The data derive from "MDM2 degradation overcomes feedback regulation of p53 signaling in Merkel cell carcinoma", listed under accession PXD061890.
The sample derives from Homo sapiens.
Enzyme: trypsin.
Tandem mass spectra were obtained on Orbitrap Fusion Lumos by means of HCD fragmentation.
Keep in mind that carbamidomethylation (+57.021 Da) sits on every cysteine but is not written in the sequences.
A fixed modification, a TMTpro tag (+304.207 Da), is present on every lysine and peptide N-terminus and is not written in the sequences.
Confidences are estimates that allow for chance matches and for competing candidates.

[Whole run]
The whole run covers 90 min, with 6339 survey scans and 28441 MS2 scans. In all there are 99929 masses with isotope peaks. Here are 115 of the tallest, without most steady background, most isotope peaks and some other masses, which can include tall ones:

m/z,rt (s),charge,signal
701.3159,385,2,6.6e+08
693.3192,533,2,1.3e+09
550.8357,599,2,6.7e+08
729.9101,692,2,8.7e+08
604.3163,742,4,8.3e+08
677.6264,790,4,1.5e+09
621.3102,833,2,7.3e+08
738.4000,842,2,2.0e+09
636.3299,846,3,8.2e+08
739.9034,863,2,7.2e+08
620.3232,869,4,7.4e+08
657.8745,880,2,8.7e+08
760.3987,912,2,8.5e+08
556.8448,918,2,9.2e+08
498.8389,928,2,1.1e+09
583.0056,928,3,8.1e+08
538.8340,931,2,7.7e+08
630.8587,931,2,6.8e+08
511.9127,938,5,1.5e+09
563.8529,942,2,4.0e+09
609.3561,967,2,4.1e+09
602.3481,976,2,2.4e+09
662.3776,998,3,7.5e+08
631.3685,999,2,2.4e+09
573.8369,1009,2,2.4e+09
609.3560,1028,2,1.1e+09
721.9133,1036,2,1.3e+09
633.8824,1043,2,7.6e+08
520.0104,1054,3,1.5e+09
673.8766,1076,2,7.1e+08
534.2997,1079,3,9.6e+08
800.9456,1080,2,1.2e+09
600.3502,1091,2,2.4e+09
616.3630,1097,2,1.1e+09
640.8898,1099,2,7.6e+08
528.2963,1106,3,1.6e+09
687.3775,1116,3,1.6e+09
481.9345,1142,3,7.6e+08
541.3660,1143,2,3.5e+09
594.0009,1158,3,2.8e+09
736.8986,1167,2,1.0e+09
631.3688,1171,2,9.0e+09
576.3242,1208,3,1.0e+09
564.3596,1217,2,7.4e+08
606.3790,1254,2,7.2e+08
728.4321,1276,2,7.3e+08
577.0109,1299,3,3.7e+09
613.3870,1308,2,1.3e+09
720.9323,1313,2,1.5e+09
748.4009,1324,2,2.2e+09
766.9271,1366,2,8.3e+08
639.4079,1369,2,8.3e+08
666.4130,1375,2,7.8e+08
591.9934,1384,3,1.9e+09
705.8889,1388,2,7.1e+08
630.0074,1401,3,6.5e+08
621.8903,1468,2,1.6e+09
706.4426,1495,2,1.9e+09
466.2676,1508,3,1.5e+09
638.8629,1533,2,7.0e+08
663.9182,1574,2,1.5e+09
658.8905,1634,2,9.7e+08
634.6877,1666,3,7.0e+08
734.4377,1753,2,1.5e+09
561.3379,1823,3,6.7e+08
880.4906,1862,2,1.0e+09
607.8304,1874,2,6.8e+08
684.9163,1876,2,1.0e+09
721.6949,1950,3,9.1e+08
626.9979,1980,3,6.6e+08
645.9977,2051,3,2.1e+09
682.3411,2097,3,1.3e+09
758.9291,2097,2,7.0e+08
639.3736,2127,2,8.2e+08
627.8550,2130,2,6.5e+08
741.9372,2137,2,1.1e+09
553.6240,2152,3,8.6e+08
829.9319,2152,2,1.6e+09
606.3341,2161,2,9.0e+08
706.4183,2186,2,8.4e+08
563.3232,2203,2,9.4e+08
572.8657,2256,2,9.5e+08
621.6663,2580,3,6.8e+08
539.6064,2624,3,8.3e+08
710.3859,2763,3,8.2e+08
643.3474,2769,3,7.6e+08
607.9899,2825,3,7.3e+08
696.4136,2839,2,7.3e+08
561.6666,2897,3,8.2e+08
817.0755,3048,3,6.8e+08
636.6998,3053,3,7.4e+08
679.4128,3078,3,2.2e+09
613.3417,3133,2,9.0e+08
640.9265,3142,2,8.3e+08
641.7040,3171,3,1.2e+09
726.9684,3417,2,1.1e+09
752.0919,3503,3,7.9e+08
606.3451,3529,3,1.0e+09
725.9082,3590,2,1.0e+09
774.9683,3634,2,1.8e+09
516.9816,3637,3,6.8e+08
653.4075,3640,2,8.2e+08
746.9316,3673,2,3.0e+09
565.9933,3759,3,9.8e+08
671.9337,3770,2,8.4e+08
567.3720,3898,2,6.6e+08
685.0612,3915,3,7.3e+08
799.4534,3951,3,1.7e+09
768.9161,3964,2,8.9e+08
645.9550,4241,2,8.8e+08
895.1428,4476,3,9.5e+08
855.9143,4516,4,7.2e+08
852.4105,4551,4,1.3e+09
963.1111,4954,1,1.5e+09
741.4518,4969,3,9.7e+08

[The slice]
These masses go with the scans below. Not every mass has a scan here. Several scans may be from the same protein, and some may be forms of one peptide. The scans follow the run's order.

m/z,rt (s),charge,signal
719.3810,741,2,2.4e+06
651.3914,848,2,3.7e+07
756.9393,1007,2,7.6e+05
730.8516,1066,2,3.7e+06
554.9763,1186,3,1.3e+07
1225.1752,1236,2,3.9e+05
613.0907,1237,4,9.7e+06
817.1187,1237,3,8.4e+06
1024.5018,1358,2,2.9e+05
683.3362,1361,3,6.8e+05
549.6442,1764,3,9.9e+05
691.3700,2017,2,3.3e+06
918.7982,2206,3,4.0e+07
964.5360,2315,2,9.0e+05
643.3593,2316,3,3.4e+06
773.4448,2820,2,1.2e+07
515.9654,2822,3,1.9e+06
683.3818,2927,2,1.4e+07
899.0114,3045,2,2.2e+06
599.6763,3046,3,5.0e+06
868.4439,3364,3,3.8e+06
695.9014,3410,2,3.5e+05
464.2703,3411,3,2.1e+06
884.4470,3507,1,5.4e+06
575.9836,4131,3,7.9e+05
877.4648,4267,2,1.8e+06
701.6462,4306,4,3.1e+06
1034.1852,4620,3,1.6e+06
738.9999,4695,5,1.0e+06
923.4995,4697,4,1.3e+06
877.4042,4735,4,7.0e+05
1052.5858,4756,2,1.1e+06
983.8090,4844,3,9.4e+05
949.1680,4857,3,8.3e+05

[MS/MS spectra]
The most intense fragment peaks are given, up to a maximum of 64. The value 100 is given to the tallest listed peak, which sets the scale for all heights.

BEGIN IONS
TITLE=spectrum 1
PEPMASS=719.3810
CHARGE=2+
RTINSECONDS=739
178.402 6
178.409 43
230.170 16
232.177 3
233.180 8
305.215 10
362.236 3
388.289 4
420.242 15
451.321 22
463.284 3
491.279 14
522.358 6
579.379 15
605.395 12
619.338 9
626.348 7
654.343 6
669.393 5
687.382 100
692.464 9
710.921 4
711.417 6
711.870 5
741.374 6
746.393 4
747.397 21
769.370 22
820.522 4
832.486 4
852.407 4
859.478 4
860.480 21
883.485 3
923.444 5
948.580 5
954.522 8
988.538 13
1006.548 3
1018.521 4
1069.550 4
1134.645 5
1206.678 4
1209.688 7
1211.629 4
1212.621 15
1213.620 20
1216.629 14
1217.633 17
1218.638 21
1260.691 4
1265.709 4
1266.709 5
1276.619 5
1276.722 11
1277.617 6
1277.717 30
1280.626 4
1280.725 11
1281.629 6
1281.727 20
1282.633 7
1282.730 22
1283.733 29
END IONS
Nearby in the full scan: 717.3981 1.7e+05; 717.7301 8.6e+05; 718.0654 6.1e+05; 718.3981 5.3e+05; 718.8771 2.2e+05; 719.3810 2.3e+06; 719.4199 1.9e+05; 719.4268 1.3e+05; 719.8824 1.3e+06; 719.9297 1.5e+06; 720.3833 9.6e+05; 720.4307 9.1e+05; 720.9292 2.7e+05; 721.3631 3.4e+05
Proposed sequence: DAYDM(ox)AK (good)
Assignments:
ion	m/z
y1	451.32
y2	522.36
y3	669.39
y6	1018.52
b1	420.24
b2	491.28
b3	654.34
b4	769.37
y3-CH4SO	605.40
y5-CH4SO	883.49
y6-CH4SO	954.52
b5-CH4SO	852.41
b6-CH4SO	923.44
a2	463.28
a3	626.35
a4	741.37
prec-CH4SO(2+)	687.38
intact tag	305.22
Apparently also in the isolation window: GEQQIQK, charge 2, m/z 719.93; its peaks: y2 579.38, b3 619.34, y3 692.46, b4 747.40, y4 820.52, b5 860.48, y5 948.58, b6 988.54

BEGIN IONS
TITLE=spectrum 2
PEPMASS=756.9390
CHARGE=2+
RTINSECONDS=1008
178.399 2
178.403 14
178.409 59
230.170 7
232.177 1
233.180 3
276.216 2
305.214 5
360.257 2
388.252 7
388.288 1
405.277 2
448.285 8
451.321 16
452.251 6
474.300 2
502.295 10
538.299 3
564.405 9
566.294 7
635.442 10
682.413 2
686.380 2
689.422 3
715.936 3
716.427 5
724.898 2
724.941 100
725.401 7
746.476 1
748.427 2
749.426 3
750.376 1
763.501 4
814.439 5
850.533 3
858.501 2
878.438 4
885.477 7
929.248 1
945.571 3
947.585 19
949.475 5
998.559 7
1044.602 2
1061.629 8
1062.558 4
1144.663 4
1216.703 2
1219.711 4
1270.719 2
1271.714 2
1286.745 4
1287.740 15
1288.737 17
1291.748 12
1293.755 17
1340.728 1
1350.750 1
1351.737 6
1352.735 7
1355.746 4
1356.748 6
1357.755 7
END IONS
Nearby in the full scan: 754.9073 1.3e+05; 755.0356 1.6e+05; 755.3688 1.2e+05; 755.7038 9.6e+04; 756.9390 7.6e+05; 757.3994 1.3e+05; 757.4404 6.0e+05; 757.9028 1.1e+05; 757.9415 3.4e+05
Proposed sequence: M(ox)NPSQALK (firm)
Assignments:
ion	m/z
y1	451.32
y2	564.41
y3	635.44
y4	763.50
y5	850.53
y6	947.59
y6(2+)	474.30
y7	1061.63
b1	452.25
b2	566.29
b4	750.38
b5	878.44
b6	949.48
b7	1062.56
y4-NH3	746.48
y7-NH3	1044.60
b2-CH4SO	502.30
b4-CH4SO	686.38
b5-CH4SO	814.44
b6-CH4SO	885.48
b7-CH4SO	998.56
a2	538.30
prec-CH4SO(2+)	724.94
prec-NH3(2+)	748.43
intact tag	305.21

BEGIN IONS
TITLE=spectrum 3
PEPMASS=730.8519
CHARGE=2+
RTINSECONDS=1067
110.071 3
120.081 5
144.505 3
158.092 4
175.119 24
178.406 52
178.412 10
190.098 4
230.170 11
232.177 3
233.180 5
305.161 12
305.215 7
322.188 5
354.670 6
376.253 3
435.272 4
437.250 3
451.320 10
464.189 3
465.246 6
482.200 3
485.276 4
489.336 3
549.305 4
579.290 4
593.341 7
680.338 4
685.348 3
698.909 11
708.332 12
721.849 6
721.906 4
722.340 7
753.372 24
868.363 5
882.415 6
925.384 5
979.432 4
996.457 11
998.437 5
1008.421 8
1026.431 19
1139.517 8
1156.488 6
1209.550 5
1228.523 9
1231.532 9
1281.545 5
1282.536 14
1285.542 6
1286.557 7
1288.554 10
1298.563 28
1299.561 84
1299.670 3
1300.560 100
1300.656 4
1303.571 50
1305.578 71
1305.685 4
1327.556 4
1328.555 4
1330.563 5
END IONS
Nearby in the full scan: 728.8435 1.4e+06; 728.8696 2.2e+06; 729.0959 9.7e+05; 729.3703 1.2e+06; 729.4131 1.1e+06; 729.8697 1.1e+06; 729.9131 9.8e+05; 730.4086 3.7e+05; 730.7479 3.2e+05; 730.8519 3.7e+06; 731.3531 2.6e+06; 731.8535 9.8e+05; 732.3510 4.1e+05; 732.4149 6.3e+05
Proposed sequence: CNECGTIFR (firm)
Assignments:
ion	m/z
y1	175.12
y2	322.19
y3	435.27
y5	593.34
y6	753.37
y7	882.42
y8	996.46
b1	465.25
b2	579.29
b3	708.33
b4	868.36
b5	925.38
b6	1026.43
b7	1139.52
y1-NH3	158.09
y2-NH3	305.16
y8-NH3	979.43
b6-H2O	1008.42
a1	437.25
a3	680.34
a6	998.44
prec-H2O(2+)	721.85
prec-NH3(2+)	722.34
immonium F	120.08
intact tag	305.22

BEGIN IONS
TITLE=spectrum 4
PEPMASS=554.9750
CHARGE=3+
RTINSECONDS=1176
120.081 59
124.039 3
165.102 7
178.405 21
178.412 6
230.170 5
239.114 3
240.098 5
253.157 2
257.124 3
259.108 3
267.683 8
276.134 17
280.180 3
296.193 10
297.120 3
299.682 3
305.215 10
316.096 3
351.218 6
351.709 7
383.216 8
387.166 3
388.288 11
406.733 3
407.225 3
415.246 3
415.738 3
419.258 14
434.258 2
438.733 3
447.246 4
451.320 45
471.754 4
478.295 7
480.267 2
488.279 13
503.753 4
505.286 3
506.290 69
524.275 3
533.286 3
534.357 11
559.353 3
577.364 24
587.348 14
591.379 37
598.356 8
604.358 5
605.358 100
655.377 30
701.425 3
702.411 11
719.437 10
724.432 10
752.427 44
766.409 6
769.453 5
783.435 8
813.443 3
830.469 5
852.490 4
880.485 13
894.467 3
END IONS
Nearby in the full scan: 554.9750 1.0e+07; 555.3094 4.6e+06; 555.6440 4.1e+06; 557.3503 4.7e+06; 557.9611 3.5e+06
Proposed sequence: NSVFQQGM(ox)K (firm)
Assignments:
ion	m/z
y1	451.32
y2	598.36
y2(2+)	299.68
y3	655.38
y4	783.44
b1	419.26
b2	506.29
b3	605.36
b4	752.43
b5	880.49
y2-CH4SO	534.36
y2-CH4SO(2+)	267.68
y3-CH4SO	591.38
y4-CH4SO	719.44
y4-NH3	766.41
y5-NH3	894.47
b2-H2O	488.28
b3-H2O	587.35
a2	478.30
a3	577.36
a4	724.43
a5	852.49
internal-QQ	257.12
internal-FQ	276.13
immonium F	120.08
intact tag	305.22

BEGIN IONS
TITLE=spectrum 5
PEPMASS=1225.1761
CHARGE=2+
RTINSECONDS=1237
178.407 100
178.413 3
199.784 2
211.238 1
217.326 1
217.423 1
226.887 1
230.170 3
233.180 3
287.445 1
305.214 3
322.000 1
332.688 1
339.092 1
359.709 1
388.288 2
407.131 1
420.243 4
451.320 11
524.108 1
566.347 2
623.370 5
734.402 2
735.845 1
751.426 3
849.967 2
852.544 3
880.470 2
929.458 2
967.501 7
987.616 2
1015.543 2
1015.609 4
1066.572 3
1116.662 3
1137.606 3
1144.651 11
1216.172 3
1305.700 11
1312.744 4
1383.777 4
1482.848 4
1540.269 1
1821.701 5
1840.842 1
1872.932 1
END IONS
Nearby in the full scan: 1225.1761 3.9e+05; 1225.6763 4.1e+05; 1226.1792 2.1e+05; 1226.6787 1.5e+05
Proposed sequence: DKYEPAAVSEQGDK (firm)
Assignments:
ion	m/z
y1	451.32
y2	566.35
y3	623.37
y4	751.43
y5	880.47
y6	967.50
y7	1066.57
y8	1137.61
y10	1305.70
b1	420.24
b2	852.54
b3	1015.61
b4	1144.65
b6	1312.74
b7	1383.78
b8	1482.85
b10(2+)	849.97
y4-NH3	734.40
a3	987.62
a4	1116.66
prec-H2O(2+)	1216.17
intact tag	305.21

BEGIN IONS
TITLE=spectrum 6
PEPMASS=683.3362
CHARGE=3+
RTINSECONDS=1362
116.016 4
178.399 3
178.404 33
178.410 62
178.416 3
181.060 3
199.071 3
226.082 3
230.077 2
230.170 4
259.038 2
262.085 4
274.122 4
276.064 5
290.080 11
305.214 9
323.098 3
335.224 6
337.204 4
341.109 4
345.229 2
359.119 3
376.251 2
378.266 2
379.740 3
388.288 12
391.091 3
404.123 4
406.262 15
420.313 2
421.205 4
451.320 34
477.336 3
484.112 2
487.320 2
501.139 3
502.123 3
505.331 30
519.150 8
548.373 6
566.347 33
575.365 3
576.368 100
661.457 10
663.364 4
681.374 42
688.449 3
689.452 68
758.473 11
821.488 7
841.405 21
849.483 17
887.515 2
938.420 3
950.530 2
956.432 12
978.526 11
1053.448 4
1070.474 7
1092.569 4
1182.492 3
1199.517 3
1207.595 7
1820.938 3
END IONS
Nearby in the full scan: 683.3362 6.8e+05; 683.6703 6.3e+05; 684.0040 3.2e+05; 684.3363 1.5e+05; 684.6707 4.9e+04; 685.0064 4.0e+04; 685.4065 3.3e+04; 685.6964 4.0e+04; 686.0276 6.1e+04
Proposed sequence: TVALCENDCDDK (firm)
Assignments:
ion	m/z
y1	451.32
y2	566.35
y3	681.37
y4	841.41
y4(2+)	421.21
y5	956.43
y6	1070.47
y7	1199.52
b1	406.26
b2	505.33
b3	576.37
b4	689.45
b5	849.48
b6	978.53
b7	1092.57
b8	1207.60
y3-H2O	663.36
y5-H2O	938.42
y6-NH3	1053.45
y7-NH3	1182.49
b2-H2O	487.32
a1	378.27
a2	477.34
a3	548.37
a4	661.46
a5	821.49
a6	950.53
internal-ND	230.08
internal-CE-CO	262.09
internal-LC	274.12
internal-DC	276.06
internal-CE	290.08
internal-END-H2O	341.11
internal-END	359.12
internal-DCD	391.09
internal-CEN	404.12
internal-CEND	519.15
intact tag	305.21

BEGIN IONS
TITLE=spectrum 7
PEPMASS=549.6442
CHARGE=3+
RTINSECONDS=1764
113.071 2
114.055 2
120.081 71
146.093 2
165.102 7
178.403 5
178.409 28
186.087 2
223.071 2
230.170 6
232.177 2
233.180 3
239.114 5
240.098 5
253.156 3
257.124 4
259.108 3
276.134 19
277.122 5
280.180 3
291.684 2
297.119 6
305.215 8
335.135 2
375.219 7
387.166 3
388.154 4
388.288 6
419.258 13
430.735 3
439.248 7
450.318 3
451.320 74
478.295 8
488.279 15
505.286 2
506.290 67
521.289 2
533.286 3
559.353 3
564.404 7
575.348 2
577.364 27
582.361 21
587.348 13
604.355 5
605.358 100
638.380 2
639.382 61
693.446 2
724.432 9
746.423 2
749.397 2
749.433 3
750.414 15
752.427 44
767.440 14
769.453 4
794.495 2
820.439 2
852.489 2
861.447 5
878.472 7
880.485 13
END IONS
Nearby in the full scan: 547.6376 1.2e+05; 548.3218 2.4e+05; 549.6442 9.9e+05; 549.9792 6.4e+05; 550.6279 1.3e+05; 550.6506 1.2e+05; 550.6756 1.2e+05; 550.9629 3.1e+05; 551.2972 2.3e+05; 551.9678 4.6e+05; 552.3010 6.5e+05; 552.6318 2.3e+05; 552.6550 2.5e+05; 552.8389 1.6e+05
Compared with scan 4, the neutral mass is about 15.99 Da lighter. Recurring here: scan 4's b1, b2, b3, b4, b5 and y1. Shifted by that mass, divided by the ion's charge: that scan's y2 to 582.36, y2(2+) to 291.68, y3 to 639.38, y4 to 767.44.
Proposed sequence: NSVFQQGMK (firm)
Assignments:
ion	m/z
y1	451.32
y2	582.36
y2(2+)	291.68
y3	639.38
y4	767.44
b1	419.26
b2	506.29
b3	605.36
b4	752.43
b5	880.49
y4-H2O	749.43
y4-NH3	750.41
y5-NH3	878.47
b2-H2O	488.28
b3-H2O	587.35
a2	478.30
a3	577.36
a4	724.43
a5	852.49
internal-QG	186.09
internal-QQ	257.12
internal-FQ	276.13
immonium F	120.08
intact tag	305.22

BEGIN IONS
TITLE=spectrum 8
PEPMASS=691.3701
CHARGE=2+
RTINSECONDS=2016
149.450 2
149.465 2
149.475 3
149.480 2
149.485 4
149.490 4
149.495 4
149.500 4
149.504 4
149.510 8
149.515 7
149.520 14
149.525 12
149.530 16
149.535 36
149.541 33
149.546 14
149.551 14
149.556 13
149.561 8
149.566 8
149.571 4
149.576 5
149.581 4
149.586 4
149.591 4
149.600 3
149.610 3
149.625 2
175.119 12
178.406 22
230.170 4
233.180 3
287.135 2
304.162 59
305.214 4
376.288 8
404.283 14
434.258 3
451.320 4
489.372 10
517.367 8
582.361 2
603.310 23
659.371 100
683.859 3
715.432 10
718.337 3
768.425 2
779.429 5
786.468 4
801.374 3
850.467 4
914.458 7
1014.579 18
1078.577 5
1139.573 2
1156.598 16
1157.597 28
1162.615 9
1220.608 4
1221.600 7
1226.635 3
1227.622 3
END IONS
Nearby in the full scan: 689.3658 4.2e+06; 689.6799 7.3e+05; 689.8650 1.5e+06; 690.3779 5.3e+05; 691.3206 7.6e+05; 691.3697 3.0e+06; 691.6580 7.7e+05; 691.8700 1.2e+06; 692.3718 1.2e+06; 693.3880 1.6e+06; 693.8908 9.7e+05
Proposed sequence: VIM(ox)DALDER (firm)
Assignments:
ion	m/z
y1	175.12
y2	304.16
y5	603.31
y6	718.34
b1	404.28
b2	517.37
b4	779.43
b5	850.47
b7	1078.58
y2-NH3	287.14
y7-CH4SO	801.37
y8-CH4SO	914.46
b4-CH4SO	715.43
b5-CH4SO	786.47
b7-CH4SO	1014.58
a1	376.29
a2	489.37
prec-CH4SO(2+)	659.37
intact tag	305.21

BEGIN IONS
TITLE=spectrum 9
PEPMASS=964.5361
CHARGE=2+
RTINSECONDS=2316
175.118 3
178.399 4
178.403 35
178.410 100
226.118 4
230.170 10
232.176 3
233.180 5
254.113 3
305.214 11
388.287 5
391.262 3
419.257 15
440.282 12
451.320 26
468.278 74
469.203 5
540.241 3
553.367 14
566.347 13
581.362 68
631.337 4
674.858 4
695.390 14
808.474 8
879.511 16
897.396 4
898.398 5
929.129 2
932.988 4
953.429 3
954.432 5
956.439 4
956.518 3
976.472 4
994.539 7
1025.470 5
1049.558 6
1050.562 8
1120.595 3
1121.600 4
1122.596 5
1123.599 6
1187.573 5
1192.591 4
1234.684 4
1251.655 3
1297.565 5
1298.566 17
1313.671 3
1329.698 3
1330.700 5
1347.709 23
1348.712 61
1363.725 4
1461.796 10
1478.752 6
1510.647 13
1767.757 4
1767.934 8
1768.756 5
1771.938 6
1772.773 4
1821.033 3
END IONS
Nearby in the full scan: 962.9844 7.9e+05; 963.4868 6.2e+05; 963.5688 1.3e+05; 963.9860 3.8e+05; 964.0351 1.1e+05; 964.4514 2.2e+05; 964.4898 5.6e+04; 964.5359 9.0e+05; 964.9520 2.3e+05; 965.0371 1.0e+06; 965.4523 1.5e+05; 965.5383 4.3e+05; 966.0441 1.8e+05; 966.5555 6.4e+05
Proposed sequence: YIPQQDALEDK (firm)
Assignments:
ion	m/z
y1	451.32
y2	566.35
y3	695.39
y4	808.47
y5	879.51
y6	994.54
y7	1122.60
y9	1347.71
b1	468.28
b2	581.36
b6	1049.56
b7	1120.60
y9-H2O	1329.70
a1	440.28
a2	553.37
internal-PQ	226.12
internal-PQQD	469.20
internal-PQQDA	540.24
intact tag	305.21
b6 13C	1050.56
y7 13C	1123.60

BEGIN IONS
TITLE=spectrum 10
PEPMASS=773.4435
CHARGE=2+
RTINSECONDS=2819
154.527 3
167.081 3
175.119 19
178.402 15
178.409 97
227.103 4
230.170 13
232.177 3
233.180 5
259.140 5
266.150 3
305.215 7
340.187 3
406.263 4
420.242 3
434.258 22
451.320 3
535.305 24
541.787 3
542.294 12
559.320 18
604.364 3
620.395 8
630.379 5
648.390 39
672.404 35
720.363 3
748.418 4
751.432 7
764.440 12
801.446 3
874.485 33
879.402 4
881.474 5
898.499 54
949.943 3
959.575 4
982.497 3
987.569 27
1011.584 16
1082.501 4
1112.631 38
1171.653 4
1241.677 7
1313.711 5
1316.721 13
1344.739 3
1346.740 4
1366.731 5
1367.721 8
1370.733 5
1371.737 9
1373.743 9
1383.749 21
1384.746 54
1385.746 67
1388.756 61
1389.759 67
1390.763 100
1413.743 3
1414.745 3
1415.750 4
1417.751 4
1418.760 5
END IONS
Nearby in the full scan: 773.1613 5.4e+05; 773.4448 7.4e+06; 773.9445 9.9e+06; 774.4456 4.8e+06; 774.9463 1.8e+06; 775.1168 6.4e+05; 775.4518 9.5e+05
Proposed sequence: ETLPELPSVTR (firm)
Assignments:
ion	m/z
y1	175.12
y5	559.32
y6	672.40
y7	801.45
y8	898.50
y9	1011.58
y10	1112.63
b1	434.26
b2	535.31
b3	648.39
b5	874.49
b6	987.57
b8	1171.65
y2-NH3	259.14
y5-NH3	542.29
y8-NH3	881.47
b3-H2O	630.38
a1	406.26
a3	620.40
a6	959.58
prec-H2O(2+)	764.44
internal-LPE	340.19
intact tag	305.22

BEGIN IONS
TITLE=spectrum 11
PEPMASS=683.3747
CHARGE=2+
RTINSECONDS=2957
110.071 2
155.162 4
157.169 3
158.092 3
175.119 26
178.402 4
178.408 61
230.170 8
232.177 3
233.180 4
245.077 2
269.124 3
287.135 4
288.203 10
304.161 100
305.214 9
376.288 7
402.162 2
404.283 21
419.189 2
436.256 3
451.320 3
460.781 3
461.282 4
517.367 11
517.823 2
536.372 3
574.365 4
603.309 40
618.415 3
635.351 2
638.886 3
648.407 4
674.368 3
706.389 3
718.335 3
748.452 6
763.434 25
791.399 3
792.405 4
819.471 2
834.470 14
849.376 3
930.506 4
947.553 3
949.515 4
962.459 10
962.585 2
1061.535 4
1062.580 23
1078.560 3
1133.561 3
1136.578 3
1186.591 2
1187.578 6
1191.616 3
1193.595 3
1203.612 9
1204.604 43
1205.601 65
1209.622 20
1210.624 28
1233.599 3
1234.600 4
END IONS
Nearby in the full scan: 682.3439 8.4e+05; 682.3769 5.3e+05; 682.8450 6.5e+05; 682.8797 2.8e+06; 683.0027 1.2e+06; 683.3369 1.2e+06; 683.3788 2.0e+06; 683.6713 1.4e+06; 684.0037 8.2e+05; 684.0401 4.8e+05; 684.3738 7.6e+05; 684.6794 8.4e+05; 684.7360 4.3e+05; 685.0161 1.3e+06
Relative to scan 8, the neutral mass is about 15.99 Da lighter. The peaks in common include that scan's b1, b2, y1, y2, y5 and y6. Shifted by that mass: that scan's b4 to 763.43, b5 to 834.47, b7 to 1062.58.
Proposed sequence: VIMDALDER (firm)
Assignments:
ion	m/z
y1	175.12
y2	304.16
y3	419.19
y5	603.31
y6	718.34
y7	849.38
y8	962.46
b1	404.28
b2	517.37
b3	648.41
b4	763.43
b5	834.47
b6	947.55
b7	1062.58
b8	1191.62
y1-NH3	158.09
y2-NH3	287.14
y3-NH3	402.16
a1	376.29
prec-H2O(2+)	674.37
internal-DE	245.08
intact tag	305.21

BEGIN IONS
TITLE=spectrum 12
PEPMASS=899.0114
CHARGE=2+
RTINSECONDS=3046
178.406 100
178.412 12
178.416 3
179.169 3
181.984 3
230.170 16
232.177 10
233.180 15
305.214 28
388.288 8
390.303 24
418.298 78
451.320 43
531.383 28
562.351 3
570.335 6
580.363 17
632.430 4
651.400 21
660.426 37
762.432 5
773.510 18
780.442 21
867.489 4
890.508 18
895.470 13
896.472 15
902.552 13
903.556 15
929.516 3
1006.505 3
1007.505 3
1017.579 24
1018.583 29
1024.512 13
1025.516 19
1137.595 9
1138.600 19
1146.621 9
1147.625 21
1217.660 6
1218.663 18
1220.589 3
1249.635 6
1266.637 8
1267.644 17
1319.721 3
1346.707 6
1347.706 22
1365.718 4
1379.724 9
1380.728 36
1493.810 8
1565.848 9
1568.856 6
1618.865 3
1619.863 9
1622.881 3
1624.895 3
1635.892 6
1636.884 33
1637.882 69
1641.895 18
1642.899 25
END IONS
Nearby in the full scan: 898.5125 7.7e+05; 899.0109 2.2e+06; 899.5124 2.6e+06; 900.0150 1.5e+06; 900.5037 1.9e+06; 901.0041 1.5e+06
Proposed sequence: IIEIEDEAEK (firm)
Assignments:
ion	m/z
y1	451.32
y2	580.36
y3	651.40
y4	780.44
y5	895.47
y6	1024.51
y7	1137.60
y8	1266.64
y9	1379.72
b1	418.30
b2	531.38
b3	660.43
b4	773.51
b5	902.55
b6	1017.58
b7	1146.62
b8	1217.66
b9	1346.71
y2-H2O	562.35
y4-H2O	762.43
y6-H2O	1006.51
a1	390.30
a3	632.43
intact tag	305.21
y5 13C	896.47
y6-H2O 13C	1007.51
b6 13C	1018.58

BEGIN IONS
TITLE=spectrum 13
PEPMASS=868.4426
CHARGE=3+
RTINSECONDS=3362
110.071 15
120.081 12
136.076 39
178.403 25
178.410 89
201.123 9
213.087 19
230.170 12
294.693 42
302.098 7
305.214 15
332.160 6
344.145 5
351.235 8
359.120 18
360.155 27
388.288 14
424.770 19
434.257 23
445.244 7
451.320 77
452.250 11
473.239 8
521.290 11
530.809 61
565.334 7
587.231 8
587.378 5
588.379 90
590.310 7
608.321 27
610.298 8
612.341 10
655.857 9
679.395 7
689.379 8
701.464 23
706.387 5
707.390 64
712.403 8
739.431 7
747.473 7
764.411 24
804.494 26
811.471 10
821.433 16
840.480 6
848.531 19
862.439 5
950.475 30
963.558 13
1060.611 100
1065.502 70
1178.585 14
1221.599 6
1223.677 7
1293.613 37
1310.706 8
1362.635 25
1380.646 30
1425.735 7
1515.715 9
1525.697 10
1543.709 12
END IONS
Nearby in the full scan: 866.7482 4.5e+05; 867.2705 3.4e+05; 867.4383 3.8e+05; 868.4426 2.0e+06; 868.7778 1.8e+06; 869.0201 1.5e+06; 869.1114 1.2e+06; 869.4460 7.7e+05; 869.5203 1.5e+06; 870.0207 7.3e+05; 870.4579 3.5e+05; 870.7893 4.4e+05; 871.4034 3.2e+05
Proposed sequence: ESSVGGEDLDSYPDFLHK (firm)
Assignments:
ion	m/z
y1	451.32
y2	588.38
y2(2+)	294.69
y3	701.46
y3(2+)	351.24
y4	848.53
y4(2+)	424.77
y5	963.56
y6	1060.61
y6(2+)	530.81
y7	1223.68
y7(2+)	612.34
y8	1310.71
y8(2+)	655.86
y9	1425.74
b1	434.26
b2	521.29
b3	608.32
b4	707.39
b5	764.41
b6	821.43
b7	950.48
b8	1065.50
b9	1178.59
b10	1293.61
b11	1380.65
b12	1543.71
b3-H2O	590.31
b4-H2O	689.38
b11-H2O	1362.64
b12-H2O	1525.70
a4	679.40
a12	1515.72
prec-H2O(3+)	862.44
internal-PD	213.09
internal-GED	302.10
internal-DLD	344.15
internal-GGED	359.12
internal-PDF	360.16
internal-PDFL	473.24
internal-PDFLH	610.30
immonium H	110.07
immonium F	120.08
immonium Y	136.08
intact tag	305.21

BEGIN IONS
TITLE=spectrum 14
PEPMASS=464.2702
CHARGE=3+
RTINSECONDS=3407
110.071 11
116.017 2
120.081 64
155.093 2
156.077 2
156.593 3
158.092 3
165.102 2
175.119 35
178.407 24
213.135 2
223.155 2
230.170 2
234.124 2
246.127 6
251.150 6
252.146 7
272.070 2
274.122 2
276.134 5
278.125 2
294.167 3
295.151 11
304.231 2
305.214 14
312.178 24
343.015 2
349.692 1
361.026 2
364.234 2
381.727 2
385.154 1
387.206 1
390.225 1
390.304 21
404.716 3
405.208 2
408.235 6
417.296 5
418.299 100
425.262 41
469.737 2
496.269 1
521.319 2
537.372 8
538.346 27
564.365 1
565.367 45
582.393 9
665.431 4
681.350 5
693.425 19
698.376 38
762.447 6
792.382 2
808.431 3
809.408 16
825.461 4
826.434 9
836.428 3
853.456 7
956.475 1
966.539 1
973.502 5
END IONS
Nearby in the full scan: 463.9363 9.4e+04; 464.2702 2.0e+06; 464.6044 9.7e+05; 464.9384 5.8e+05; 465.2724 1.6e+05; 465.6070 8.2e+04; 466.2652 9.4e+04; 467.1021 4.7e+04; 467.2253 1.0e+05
Proposed sequence: LFQCLLHR (firm)
Assignments:
ion	m/z
y1	175.12
y2	312.18
y2(2+)	156.59
y3	425.26
y3(2+)	213.14
y4	538.35
y5	698.38
y5(2+)	349.69
y6	826.43
y7	973.50
b1	418.30
b2	565.37
b3	693.43
b4	853.46
b5	966.54
y1-NH3	158.09
y2-H2O	294.17
y2-NH3	295.15
y3-NH3	408.24
y4-NH3	521.32
y5-NH3	681.35
y6-NH3	809.41
y6-NH3(2+)	405.21
y7-NH3	956.48
b4-NH3	836.43
a1	390.30
a2	537.37
a3	665.43
a4	825.46
internal-LH-CO	223.16
internal-CL-CO	246.13
internal-LH	251.15
internal-CL	274.12
internal-FQ	276.13
internal-LLH	364.23
internal-CLL	387.21
immonium H	110.07
immonium F	120.08
intact tag	305.21

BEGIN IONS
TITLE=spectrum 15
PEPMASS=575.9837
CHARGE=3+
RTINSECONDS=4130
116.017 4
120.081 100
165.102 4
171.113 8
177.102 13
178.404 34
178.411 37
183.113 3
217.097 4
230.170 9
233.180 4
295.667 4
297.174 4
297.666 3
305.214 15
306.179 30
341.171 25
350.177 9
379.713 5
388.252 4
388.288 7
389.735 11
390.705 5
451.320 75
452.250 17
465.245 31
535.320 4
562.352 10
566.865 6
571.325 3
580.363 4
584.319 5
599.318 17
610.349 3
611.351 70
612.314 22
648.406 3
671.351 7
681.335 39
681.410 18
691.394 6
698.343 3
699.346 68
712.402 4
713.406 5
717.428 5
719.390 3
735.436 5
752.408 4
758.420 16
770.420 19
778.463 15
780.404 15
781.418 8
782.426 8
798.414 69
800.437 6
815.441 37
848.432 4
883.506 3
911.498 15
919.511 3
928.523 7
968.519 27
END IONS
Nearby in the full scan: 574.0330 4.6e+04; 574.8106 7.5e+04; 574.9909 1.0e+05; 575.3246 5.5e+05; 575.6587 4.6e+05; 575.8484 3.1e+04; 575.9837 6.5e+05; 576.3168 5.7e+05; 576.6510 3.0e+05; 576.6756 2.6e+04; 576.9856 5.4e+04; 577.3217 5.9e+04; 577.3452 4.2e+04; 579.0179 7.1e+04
Proposed sequence: CFSVLGFCK (firm)
Assignments:
ion	m/z
y1	451.32
y2	611.35
y2(2+)	306.18
y3	758.42
y3(2+)	379.71
y4	815.44
y5	928.52
b1	465.25
b2	612.31
b3	699.35
b4	798.41
b5	911.50
b6	968.52
y2-NH3(2+)	297.67
b3-H2O	681.34
b4-H2O	780.40
a2	584.32
a3	671.35
a4	770.42
a5	883.51
internal-LG	171.11
immonium F	120.08
intact tag	305.21

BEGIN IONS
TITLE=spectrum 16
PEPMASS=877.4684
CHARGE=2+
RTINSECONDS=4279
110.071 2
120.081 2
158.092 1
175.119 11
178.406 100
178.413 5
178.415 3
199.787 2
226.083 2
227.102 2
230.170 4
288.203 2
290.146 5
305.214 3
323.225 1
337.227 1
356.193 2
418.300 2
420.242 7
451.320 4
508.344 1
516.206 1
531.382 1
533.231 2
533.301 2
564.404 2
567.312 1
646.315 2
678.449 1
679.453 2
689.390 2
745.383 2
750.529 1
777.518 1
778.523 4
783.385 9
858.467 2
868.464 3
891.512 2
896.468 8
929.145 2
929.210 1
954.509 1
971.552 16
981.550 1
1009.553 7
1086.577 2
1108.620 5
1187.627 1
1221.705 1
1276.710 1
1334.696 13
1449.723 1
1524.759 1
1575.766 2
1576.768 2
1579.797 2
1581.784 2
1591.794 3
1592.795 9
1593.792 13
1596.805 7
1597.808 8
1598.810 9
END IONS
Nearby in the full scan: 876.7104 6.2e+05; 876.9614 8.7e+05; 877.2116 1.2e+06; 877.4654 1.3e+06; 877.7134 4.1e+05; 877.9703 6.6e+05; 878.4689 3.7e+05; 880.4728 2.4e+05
Proposed sequence: DFTDLIVINEDR (firm)
Assignments:
ion	m/z
y1	175.12
y2	290.15
y4	533.23
y5	646.32
y6	745.38
y7	858.47
y8	971.55
y9	1086.58
y10	1187.63
y11	1334.70
b1	420.24
b2	567.31
b4	783.39
b5	896.47
b6	1009.55
b7	1108.62
b8	1221.71
y1-NH3	158.09
y4-NH3	516.21
prec-H2O(2+)	868.46
immonium F	120.08
intact tag	305.21

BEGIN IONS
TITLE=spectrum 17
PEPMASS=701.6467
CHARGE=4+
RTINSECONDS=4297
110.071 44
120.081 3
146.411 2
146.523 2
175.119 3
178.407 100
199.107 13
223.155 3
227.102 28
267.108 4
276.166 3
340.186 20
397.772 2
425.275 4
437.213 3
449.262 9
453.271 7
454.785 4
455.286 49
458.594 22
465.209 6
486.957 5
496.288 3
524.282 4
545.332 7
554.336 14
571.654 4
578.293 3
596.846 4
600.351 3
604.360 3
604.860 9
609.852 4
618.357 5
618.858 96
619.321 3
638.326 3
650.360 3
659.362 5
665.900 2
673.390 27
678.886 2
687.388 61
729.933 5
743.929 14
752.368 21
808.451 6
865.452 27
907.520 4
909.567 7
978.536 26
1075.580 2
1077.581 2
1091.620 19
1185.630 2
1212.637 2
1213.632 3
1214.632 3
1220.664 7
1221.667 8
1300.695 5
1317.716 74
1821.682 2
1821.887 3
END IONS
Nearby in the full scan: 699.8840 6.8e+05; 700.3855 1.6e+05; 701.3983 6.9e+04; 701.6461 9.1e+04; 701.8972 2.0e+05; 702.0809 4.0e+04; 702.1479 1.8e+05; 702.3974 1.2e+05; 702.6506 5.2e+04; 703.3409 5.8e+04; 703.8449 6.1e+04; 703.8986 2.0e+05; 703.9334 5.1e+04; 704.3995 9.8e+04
Proposed sequence: GKDPTEHIPEIILNNFTTR (firm)
Assignments:
ion	m/z
y1	175.12
y2	276.17
y4	524.28
y5	638.33
y6	752.37
y7	865.45
y8	978.54
y9	1091.62
y10	1220.66
y11	1317.72
y11(2+)	659.36
y18(2+)	1221.67
b2(2+)	397.77
b3	909.57
b3(2+)	455.29
b5(2+)	554.34
b6(2+)	618.86
b7(2+)	687.39
b7(3+)	458.59
b8(2+)	743.93
b8(3+)	496.29
b10(3+)	571.65
y11-NH3	1300.70
y11-H2O(2+)	650.36
b5-H2O(2+)	545.33
b6-H2O(2+)	609.85
internal-PT	199.11
internal-PE	227.10
internal-EH	267.11
internal-IPE	340.19
internal-IPEI	453.27
internal-PTEH	465.21
internal-PTEHI	578.29
immonium H	110.07
immonium F	120.08

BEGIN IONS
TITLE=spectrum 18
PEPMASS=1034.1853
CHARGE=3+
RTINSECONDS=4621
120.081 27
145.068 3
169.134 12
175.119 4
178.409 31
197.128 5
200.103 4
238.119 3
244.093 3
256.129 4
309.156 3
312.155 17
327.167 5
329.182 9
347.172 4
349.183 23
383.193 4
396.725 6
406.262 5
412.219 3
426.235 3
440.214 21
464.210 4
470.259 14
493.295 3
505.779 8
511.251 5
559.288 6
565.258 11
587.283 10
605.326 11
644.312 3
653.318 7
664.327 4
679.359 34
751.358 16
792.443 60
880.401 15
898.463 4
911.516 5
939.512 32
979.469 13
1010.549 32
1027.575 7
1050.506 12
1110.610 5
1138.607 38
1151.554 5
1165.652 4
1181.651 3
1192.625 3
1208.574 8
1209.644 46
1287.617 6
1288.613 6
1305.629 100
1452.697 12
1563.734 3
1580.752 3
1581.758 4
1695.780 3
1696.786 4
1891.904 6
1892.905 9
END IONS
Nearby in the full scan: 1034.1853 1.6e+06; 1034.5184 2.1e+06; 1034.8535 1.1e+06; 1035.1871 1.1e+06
Proposed sequence: TSGELFAQAPVDQFPGTAVESVTDSSR (firm)
Assignments:
ion	m/z
y1	175.12
y3	349.18
y4	464.21
y5	565.26
y6	664.33
y7	751.36
y8	880.40
y9	979.47
y10	1050.51
y11	1151.55
y12	1208.57
y13	1305.63
y13(2+)	653.32
y14	1452.70
y15	1580.75
y16	1695.78
y18	1891.90
b1	406.26
b2	493.30
b4	679.36
b5	792.44
b6	939.51
b7	1010.55
b8	1138.61
b9	1209.64
y13-H2O	1287.62
y13-NH3	1288.61
y13-H2O(2+)	644.31
y15-NH3	1563.73
b9-NH3	1192.63
a6	911.52
a8	1110.61
a9	1181.65
internal-PV-CO	169.13
internal-PV	197.13
internal-AQ	200.10
internal-PGT-H2O	238.12
internal-DQ	244.09
internal-PGT	256.13
internal-PVD	312.16
internal-PGTA	327.17
internal-GTAV	329.18
internal-FAQ	347.17
internal-APVD	383.19
internal-PGTAV	426.24
internal-PVDQ	440.21
internal-PVDQF	587.28
immonium F	120.08
y15 13C	1581.76
y16 13C	1696.79
y18 13C	1892.91

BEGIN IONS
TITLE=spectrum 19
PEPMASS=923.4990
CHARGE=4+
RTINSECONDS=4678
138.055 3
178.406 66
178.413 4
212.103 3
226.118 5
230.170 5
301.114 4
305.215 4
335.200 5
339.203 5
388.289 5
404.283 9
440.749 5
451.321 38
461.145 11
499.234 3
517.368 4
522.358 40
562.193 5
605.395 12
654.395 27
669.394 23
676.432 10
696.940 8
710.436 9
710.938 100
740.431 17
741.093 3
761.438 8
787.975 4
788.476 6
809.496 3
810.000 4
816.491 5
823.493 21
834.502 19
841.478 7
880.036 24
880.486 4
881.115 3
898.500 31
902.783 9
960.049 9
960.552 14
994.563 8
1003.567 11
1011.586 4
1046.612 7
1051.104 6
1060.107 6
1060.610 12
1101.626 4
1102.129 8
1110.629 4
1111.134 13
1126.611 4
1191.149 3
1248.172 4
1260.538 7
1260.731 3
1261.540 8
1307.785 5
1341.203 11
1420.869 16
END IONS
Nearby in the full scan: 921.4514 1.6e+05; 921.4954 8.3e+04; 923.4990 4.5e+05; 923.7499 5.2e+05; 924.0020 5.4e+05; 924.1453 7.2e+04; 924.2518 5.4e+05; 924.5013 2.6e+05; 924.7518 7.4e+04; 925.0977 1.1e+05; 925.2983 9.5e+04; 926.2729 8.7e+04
Proposed sequence: VLEDNKLPGAICSLTCGGADIGTAM(ox)AK (firm)
Assignments:
ion	m/z
y1	451.32
y2	522.36
y3	669.39
y3(2+)	335.20
y4	740.43
y5	841.48
y6	898.50
y7	1011.59
y8	1126.61
b1	404.28
b2	517.37
b4	761.44
b6	1307.79
b6(2+)	654.40
b7	1420.87
b7(2+)	710.94
b9(2+)	787.98
b10(2+)	823.49
b11(2+)	880.04
b12(2+)	960.05
b13(2+)	1003.57
b14(2+)	1060.11
b15(2+)	1110.63
y3-CH4SO	605.40
y4-CH4SO	676.43
y6-CH4SO	834.50
y6-H2O	880.49
y6-H2O(2+)	440.75
y7-NH3	994.56
b14-H2O(2+)	1051.10
b15-H2O(2+)	1101.63
b15-NH3(2+)	1102.13
internal-PGA	226.12
internal-GGAD	301.11
internal-LPGA	339.20
internal-PGAIC	499.23
intact tag	305.22
b9(2+) 13C	788.48
b12(2+) 13C	960.55
b14(2+) 13C	1060.61

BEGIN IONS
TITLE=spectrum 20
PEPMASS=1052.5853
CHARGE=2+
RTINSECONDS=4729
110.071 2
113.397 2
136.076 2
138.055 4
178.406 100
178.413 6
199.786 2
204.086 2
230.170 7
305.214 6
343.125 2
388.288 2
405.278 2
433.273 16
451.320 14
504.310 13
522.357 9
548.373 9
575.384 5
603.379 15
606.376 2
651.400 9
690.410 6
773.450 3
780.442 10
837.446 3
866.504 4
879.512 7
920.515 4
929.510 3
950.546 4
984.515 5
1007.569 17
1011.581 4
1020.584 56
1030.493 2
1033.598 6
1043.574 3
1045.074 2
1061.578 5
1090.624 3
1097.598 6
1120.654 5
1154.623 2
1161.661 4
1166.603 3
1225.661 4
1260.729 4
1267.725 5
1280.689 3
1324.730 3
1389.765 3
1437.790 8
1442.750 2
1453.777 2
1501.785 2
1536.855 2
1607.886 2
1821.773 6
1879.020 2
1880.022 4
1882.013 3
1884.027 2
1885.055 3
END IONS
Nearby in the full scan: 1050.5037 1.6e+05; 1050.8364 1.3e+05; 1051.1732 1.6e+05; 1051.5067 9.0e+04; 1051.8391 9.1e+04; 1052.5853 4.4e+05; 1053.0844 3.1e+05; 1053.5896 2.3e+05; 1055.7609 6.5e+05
Proposed sequence: QAVSM(ox)FLGAVEEAK (firm)
Assignments:
ion	m/z
y1	451.32
y2	522.36
y3	651.40
y4	780.44
y5	879.51
y6	950.55
y7	1007.57
y8	1120.65
y9	1267.73
y11	1501.79
b1	433.27
b2	504.31
b3	603.38
b4	690.41
b5	837.45
b6	984.52
b7	1097.60
b8	1154.62
b9	1225.66
b10	1324.73
b11	1453.78
y11-CH4SO	1437.79
y12-CH4SO	1536.86
y13-CH4SO	1607.89
b5-CH4SO	773.45
b6-CH4SO	920.52
b7-CH4SO	1033.60
b8-CH4SO	1090.62
b9-CH4SO	1161.66
b10-CH4SO	1260.73
b11-CH4SO	1389.77
a1	405.28
a3	575.38
prec-CH4SO(2+)	1020.58
prec-H2O(2+)	1043.57
intact tag	305.21

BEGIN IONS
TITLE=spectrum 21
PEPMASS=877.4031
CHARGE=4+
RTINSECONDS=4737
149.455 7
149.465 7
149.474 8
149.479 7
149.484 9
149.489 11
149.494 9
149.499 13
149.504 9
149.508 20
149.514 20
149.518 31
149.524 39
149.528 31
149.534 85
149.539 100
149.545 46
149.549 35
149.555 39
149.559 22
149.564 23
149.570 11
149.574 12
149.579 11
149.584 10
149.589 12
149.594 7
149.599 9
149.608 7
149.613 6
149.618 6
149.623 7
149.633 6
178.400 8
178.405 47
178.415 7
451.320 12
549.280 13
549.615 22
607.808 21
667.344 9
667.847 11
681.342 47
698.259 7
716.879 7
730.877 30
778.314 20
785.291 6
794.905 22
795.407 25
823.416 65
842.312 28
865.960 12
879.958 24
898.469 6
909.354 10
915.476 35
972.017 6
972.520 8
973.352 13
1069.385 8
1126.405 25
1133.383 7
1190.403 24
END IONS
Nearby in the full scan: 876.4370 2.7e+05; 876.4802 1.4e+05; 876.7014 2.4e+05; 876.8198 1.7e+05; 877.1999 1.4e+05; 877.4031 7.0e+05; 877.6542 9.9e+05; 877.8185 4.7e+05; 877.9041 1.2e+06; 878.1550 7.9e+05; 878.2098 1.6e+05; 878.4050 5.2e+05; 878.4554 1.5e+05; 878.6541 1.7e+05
Proposed sequence: NDLNHSTQFVQGLALCTLGCMGSSEM(ox)CR (firm)
Assignments:
ion	m/z
y5	698.26
y6	785.29
y7	842.31
y8	973.35
y9	1133.38
y10	1190.40
b5	898.47
b8(2+)	607.81
b9(2+)	681.34
b10(2+)	730.88
b11(2+)	794.91
b12(2+)	823.42
b13(2+)	879.96
b14(2+)	915.48
b15(2+)	972.02
y7-CH4SO	778.31
y8-CH4SO	909.35
y9-CH4SO	1069.39
y10-CH4SO	1126.41
b11(2+) 13C	795.41
b15(2+) 13C	972.52

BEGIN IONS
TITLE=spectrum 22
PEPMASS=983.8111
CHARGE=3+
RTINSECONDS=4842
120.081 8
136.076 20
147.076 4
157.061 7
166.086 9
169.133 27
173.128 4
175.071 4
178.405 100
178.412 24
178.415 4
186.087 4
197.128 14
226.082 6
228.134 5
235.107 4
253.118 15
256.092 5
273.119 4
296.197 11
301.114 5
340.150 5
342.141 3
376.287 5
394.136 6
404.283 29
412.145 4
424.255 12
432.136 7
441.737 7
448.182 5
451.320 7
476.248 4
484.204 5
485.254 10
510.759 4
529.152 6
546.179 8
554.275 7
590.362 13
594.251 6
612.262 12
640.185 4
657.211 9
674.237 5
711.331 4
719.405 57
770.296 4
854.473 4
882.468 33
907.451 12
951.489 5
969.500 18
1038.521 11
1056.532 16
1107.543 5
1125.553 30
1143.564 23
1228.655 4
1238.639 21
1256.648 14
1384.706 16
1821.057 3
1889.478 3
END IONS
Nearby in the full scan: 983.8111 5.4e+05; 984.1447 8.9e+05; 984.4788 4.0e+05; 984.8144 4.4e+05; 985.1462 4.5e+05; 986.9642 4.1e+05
Proposed sequence: VWEYSSSIQNSDNDLPVVQGSSSF (firm)
Assignments:
ion	m/z
y1	166.09
y2	253.12
y3	340.15
y5	484.20
y6	612.26
y7	711.33
y9	907.45
b1	404.28
b2	590.36
b3	719.41
b4	882.47
b5	969.50
b6	1056.53
b7	1143.56
b8	1256.65
b9	1384.71
y2-H2O	235.11
y6-H2O	594.25
b5-H2O	951.49
b6-H2O	1038.52
b7-H2O	1125.55
b8-H2O	1238.64
a1	376.29
a4	854.47
a8	1228.66
internal-SS-CO	147.08
internal-SS-H2O	157.06
internal-PV-CO	169.13
internal-SS	175.07
internal-QG	186.09
internal-PV	197.13
internal-VQ	228.13
internal-QGS	273.12
internal-PVV	296.20
internal-PVVQ	424.26
internal-SDND	432.14
immonium F	120.08
immonium Y	136.08

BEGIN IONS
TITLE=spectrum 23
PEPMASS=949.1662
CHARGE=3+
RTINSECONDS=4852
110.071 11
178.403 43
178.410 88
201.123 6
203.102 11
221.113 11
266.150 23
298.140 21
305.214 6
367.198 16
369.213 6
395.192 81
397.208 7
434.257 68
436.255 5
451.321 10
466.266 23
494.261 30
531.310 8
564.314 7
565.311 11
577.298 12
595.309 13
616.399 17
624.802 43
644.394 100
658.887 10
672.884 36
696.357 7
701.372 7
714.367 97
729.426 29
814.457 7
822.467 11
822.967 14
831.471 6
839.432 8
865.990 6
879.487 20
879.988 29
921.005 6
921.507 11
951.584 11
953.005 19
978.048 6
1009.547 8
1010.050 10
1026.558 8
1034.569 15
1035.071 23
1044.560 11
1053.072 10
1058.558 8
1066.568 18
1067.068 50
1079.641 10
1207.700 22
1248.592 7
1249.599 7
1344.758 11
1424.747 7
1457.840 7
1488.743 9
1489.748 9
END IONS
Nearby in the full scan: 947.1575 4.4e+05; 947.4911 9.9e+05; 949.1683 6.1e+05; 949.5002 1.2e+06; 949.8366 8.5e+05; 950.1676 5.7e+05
Proposed sequence: EPLPPIQQHIWNM(ox)LNPPAEVTT (firm)
Assignments:
ion	m/z
y2	221.11
y7	714.37
b1	434.26
b2	531.31
b3	644.39
b6	951.58
b7	1079.64
b8	1207.70
b9	1344.76
b9(2+)	672.88
b10	1457.84
b10(2+)	729.43
b11(2+)	822.47
b12(2+)	879.49
b13(2+)	953.01
b14(2+)	1009.55
b15(2+)	1066.57
y2-H2O	203.10
y7-H2O	696.36
a3	616.40
internal-VT	201.12
internal-PPA	266.15
internal-PAE	298.14
internal-PPAE	395.19
internal-PAEV	397.21
internal-PPIQ	436.26
internal-PPAEV	494.26
internal-PPIQQ	564.31
internal-PPAEVT	595.31
internal-PPIQQH	701.37
immonium H	110.07
intact tag	305.21
b11(2+) 13C	822.97
b12(2+) 13C	879.99
b14(2+) 13C	1010.05

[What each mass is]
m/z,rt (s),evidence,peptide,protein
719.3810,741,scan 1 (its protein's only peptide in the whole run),DAYDM(ox)AK,PDK2 (rests on one peptide)
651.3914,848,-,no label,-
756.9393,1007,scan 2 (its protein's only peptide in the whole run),M(ox)NPSQALK,INTS2 (rests on one peptide)
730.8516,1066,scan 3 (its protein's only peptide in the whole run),CNECGTIFR,ZNF260 (rests on one peptide)
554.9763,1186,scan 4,NSVFQQGM(ox)K,ATP1A1 (or a close relative)
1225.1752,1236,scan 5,DKYEPAAVSEQGDK,ATP1A1
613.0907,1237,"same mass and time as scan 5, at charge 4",DKYEPAAVSEQGDK,ATP1A1
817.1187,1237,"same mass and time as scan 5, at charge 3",DKYEPAAVSEQGDK,ATP1A1
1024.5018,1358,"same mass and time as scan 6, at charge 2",TVALCENDCDDK,DIS3L
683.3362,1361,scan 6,TVALCENDCDDK,DIS3L
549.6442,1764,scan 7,NSVFQQGMK,ATP1A1 (or a close relative)
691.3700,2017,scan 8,VIM(ox)DALDER,TRIM29
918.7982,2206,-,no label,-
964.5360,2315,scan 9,YIPQQDALEDK,FARP1
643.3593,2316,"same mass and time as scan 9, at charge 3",YIPQQDALEDK,FARP1
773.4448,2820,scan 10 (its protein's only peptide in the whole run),ETLPELPSVTR,GATB (rests on one peptide)
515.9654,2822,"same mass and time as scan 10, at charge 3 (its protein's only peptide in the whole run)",ETLPELPSVTR,GATB (rests on one peptide)
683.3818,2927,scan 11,VIMDALDER,TRIM29
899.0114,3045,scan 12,IIEIEDEAEK,TRIM29
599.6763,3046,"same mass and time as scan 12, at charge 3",IIEIEDEAEK,TRIM29
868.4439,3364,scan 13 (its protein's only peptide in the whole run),ESSVGGEDLDSYPDFLHK,ZNF644 (rests on one peptide)
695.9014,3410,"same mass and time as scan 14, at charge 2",LFQCLLHR,XRCC5
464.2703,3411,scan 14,LFQCLLHR,XRCC5
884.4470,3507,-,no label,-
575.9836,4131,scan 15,CFSVLGFCK,XRCC5
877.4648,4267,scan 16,DFTDLIVINEDR,RPF1
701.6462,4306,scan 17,GKDPTEHIPEIILNNFTTR,RPF1
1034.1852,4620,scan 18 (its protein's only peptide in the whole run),TSGELFAQAPVDQFPGTAVESVTDSSR,NECAP2 (rests on one peptide)
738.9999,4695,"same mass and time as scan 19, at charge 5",VLEDNKLPGAICSLTCGGADIGTAM(ox)AK,ALDH7A1
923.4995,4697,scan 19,VLEDNKLPGAICSLTCGGADIGTAM(ox)AK,ALDH7A1
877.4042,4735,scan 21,NDLNHSTQFVQGLALCTLGCMGSSEM(ox)CR,AP1G1
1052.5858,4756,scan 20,QAVSM(ox)FLGAVEEAK,ALDH7A1
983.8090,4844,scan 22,VWEYSSSIQNSDNDLPVVQGSSSF,TRIM29
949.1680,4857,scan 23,EPLPPIQQHIWNM(ox)LNPPAEVTT,XRCC5

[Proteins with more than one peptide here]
- Scans 4, 5 and 7: 2 peptides of Sodium/potassium-transporting ATPase subunit alpha-1 (ATP1A1, P05023). These scans cover residues 8-21 and 942-950 of its 1023 residues. 1 of the peptides could also come from a close relative.
- Scans 8, 11, 12 and 22: 3 peptides of Tripartite motif-containing protein 29 (TRIM29, Q14134). These scans cover residues 282-291, 345-353 and 516-539 of its 588 residues.
- Scans 14, 15 and 23: 3 peptides of X-ray repair cross-complementing protein 5 (XRCC5, P13010). These scans cover residues 339-347, 490-497 and 503-524 of its 732 residues.
- Scans 16 and 17: 2 peptides of Ribosome production factor 1 (RPF1, Q9H9Y2). These scans cover residues 191-202 and 236-254 of its 349 residues.
- Scans 19 and 20: 2 peptides of Alpha-aminoadipic semialdehyde dehydrogenase (ALDH7A1, P49419). These scans cover residues 237-263 and 376-389 of its 539 residues.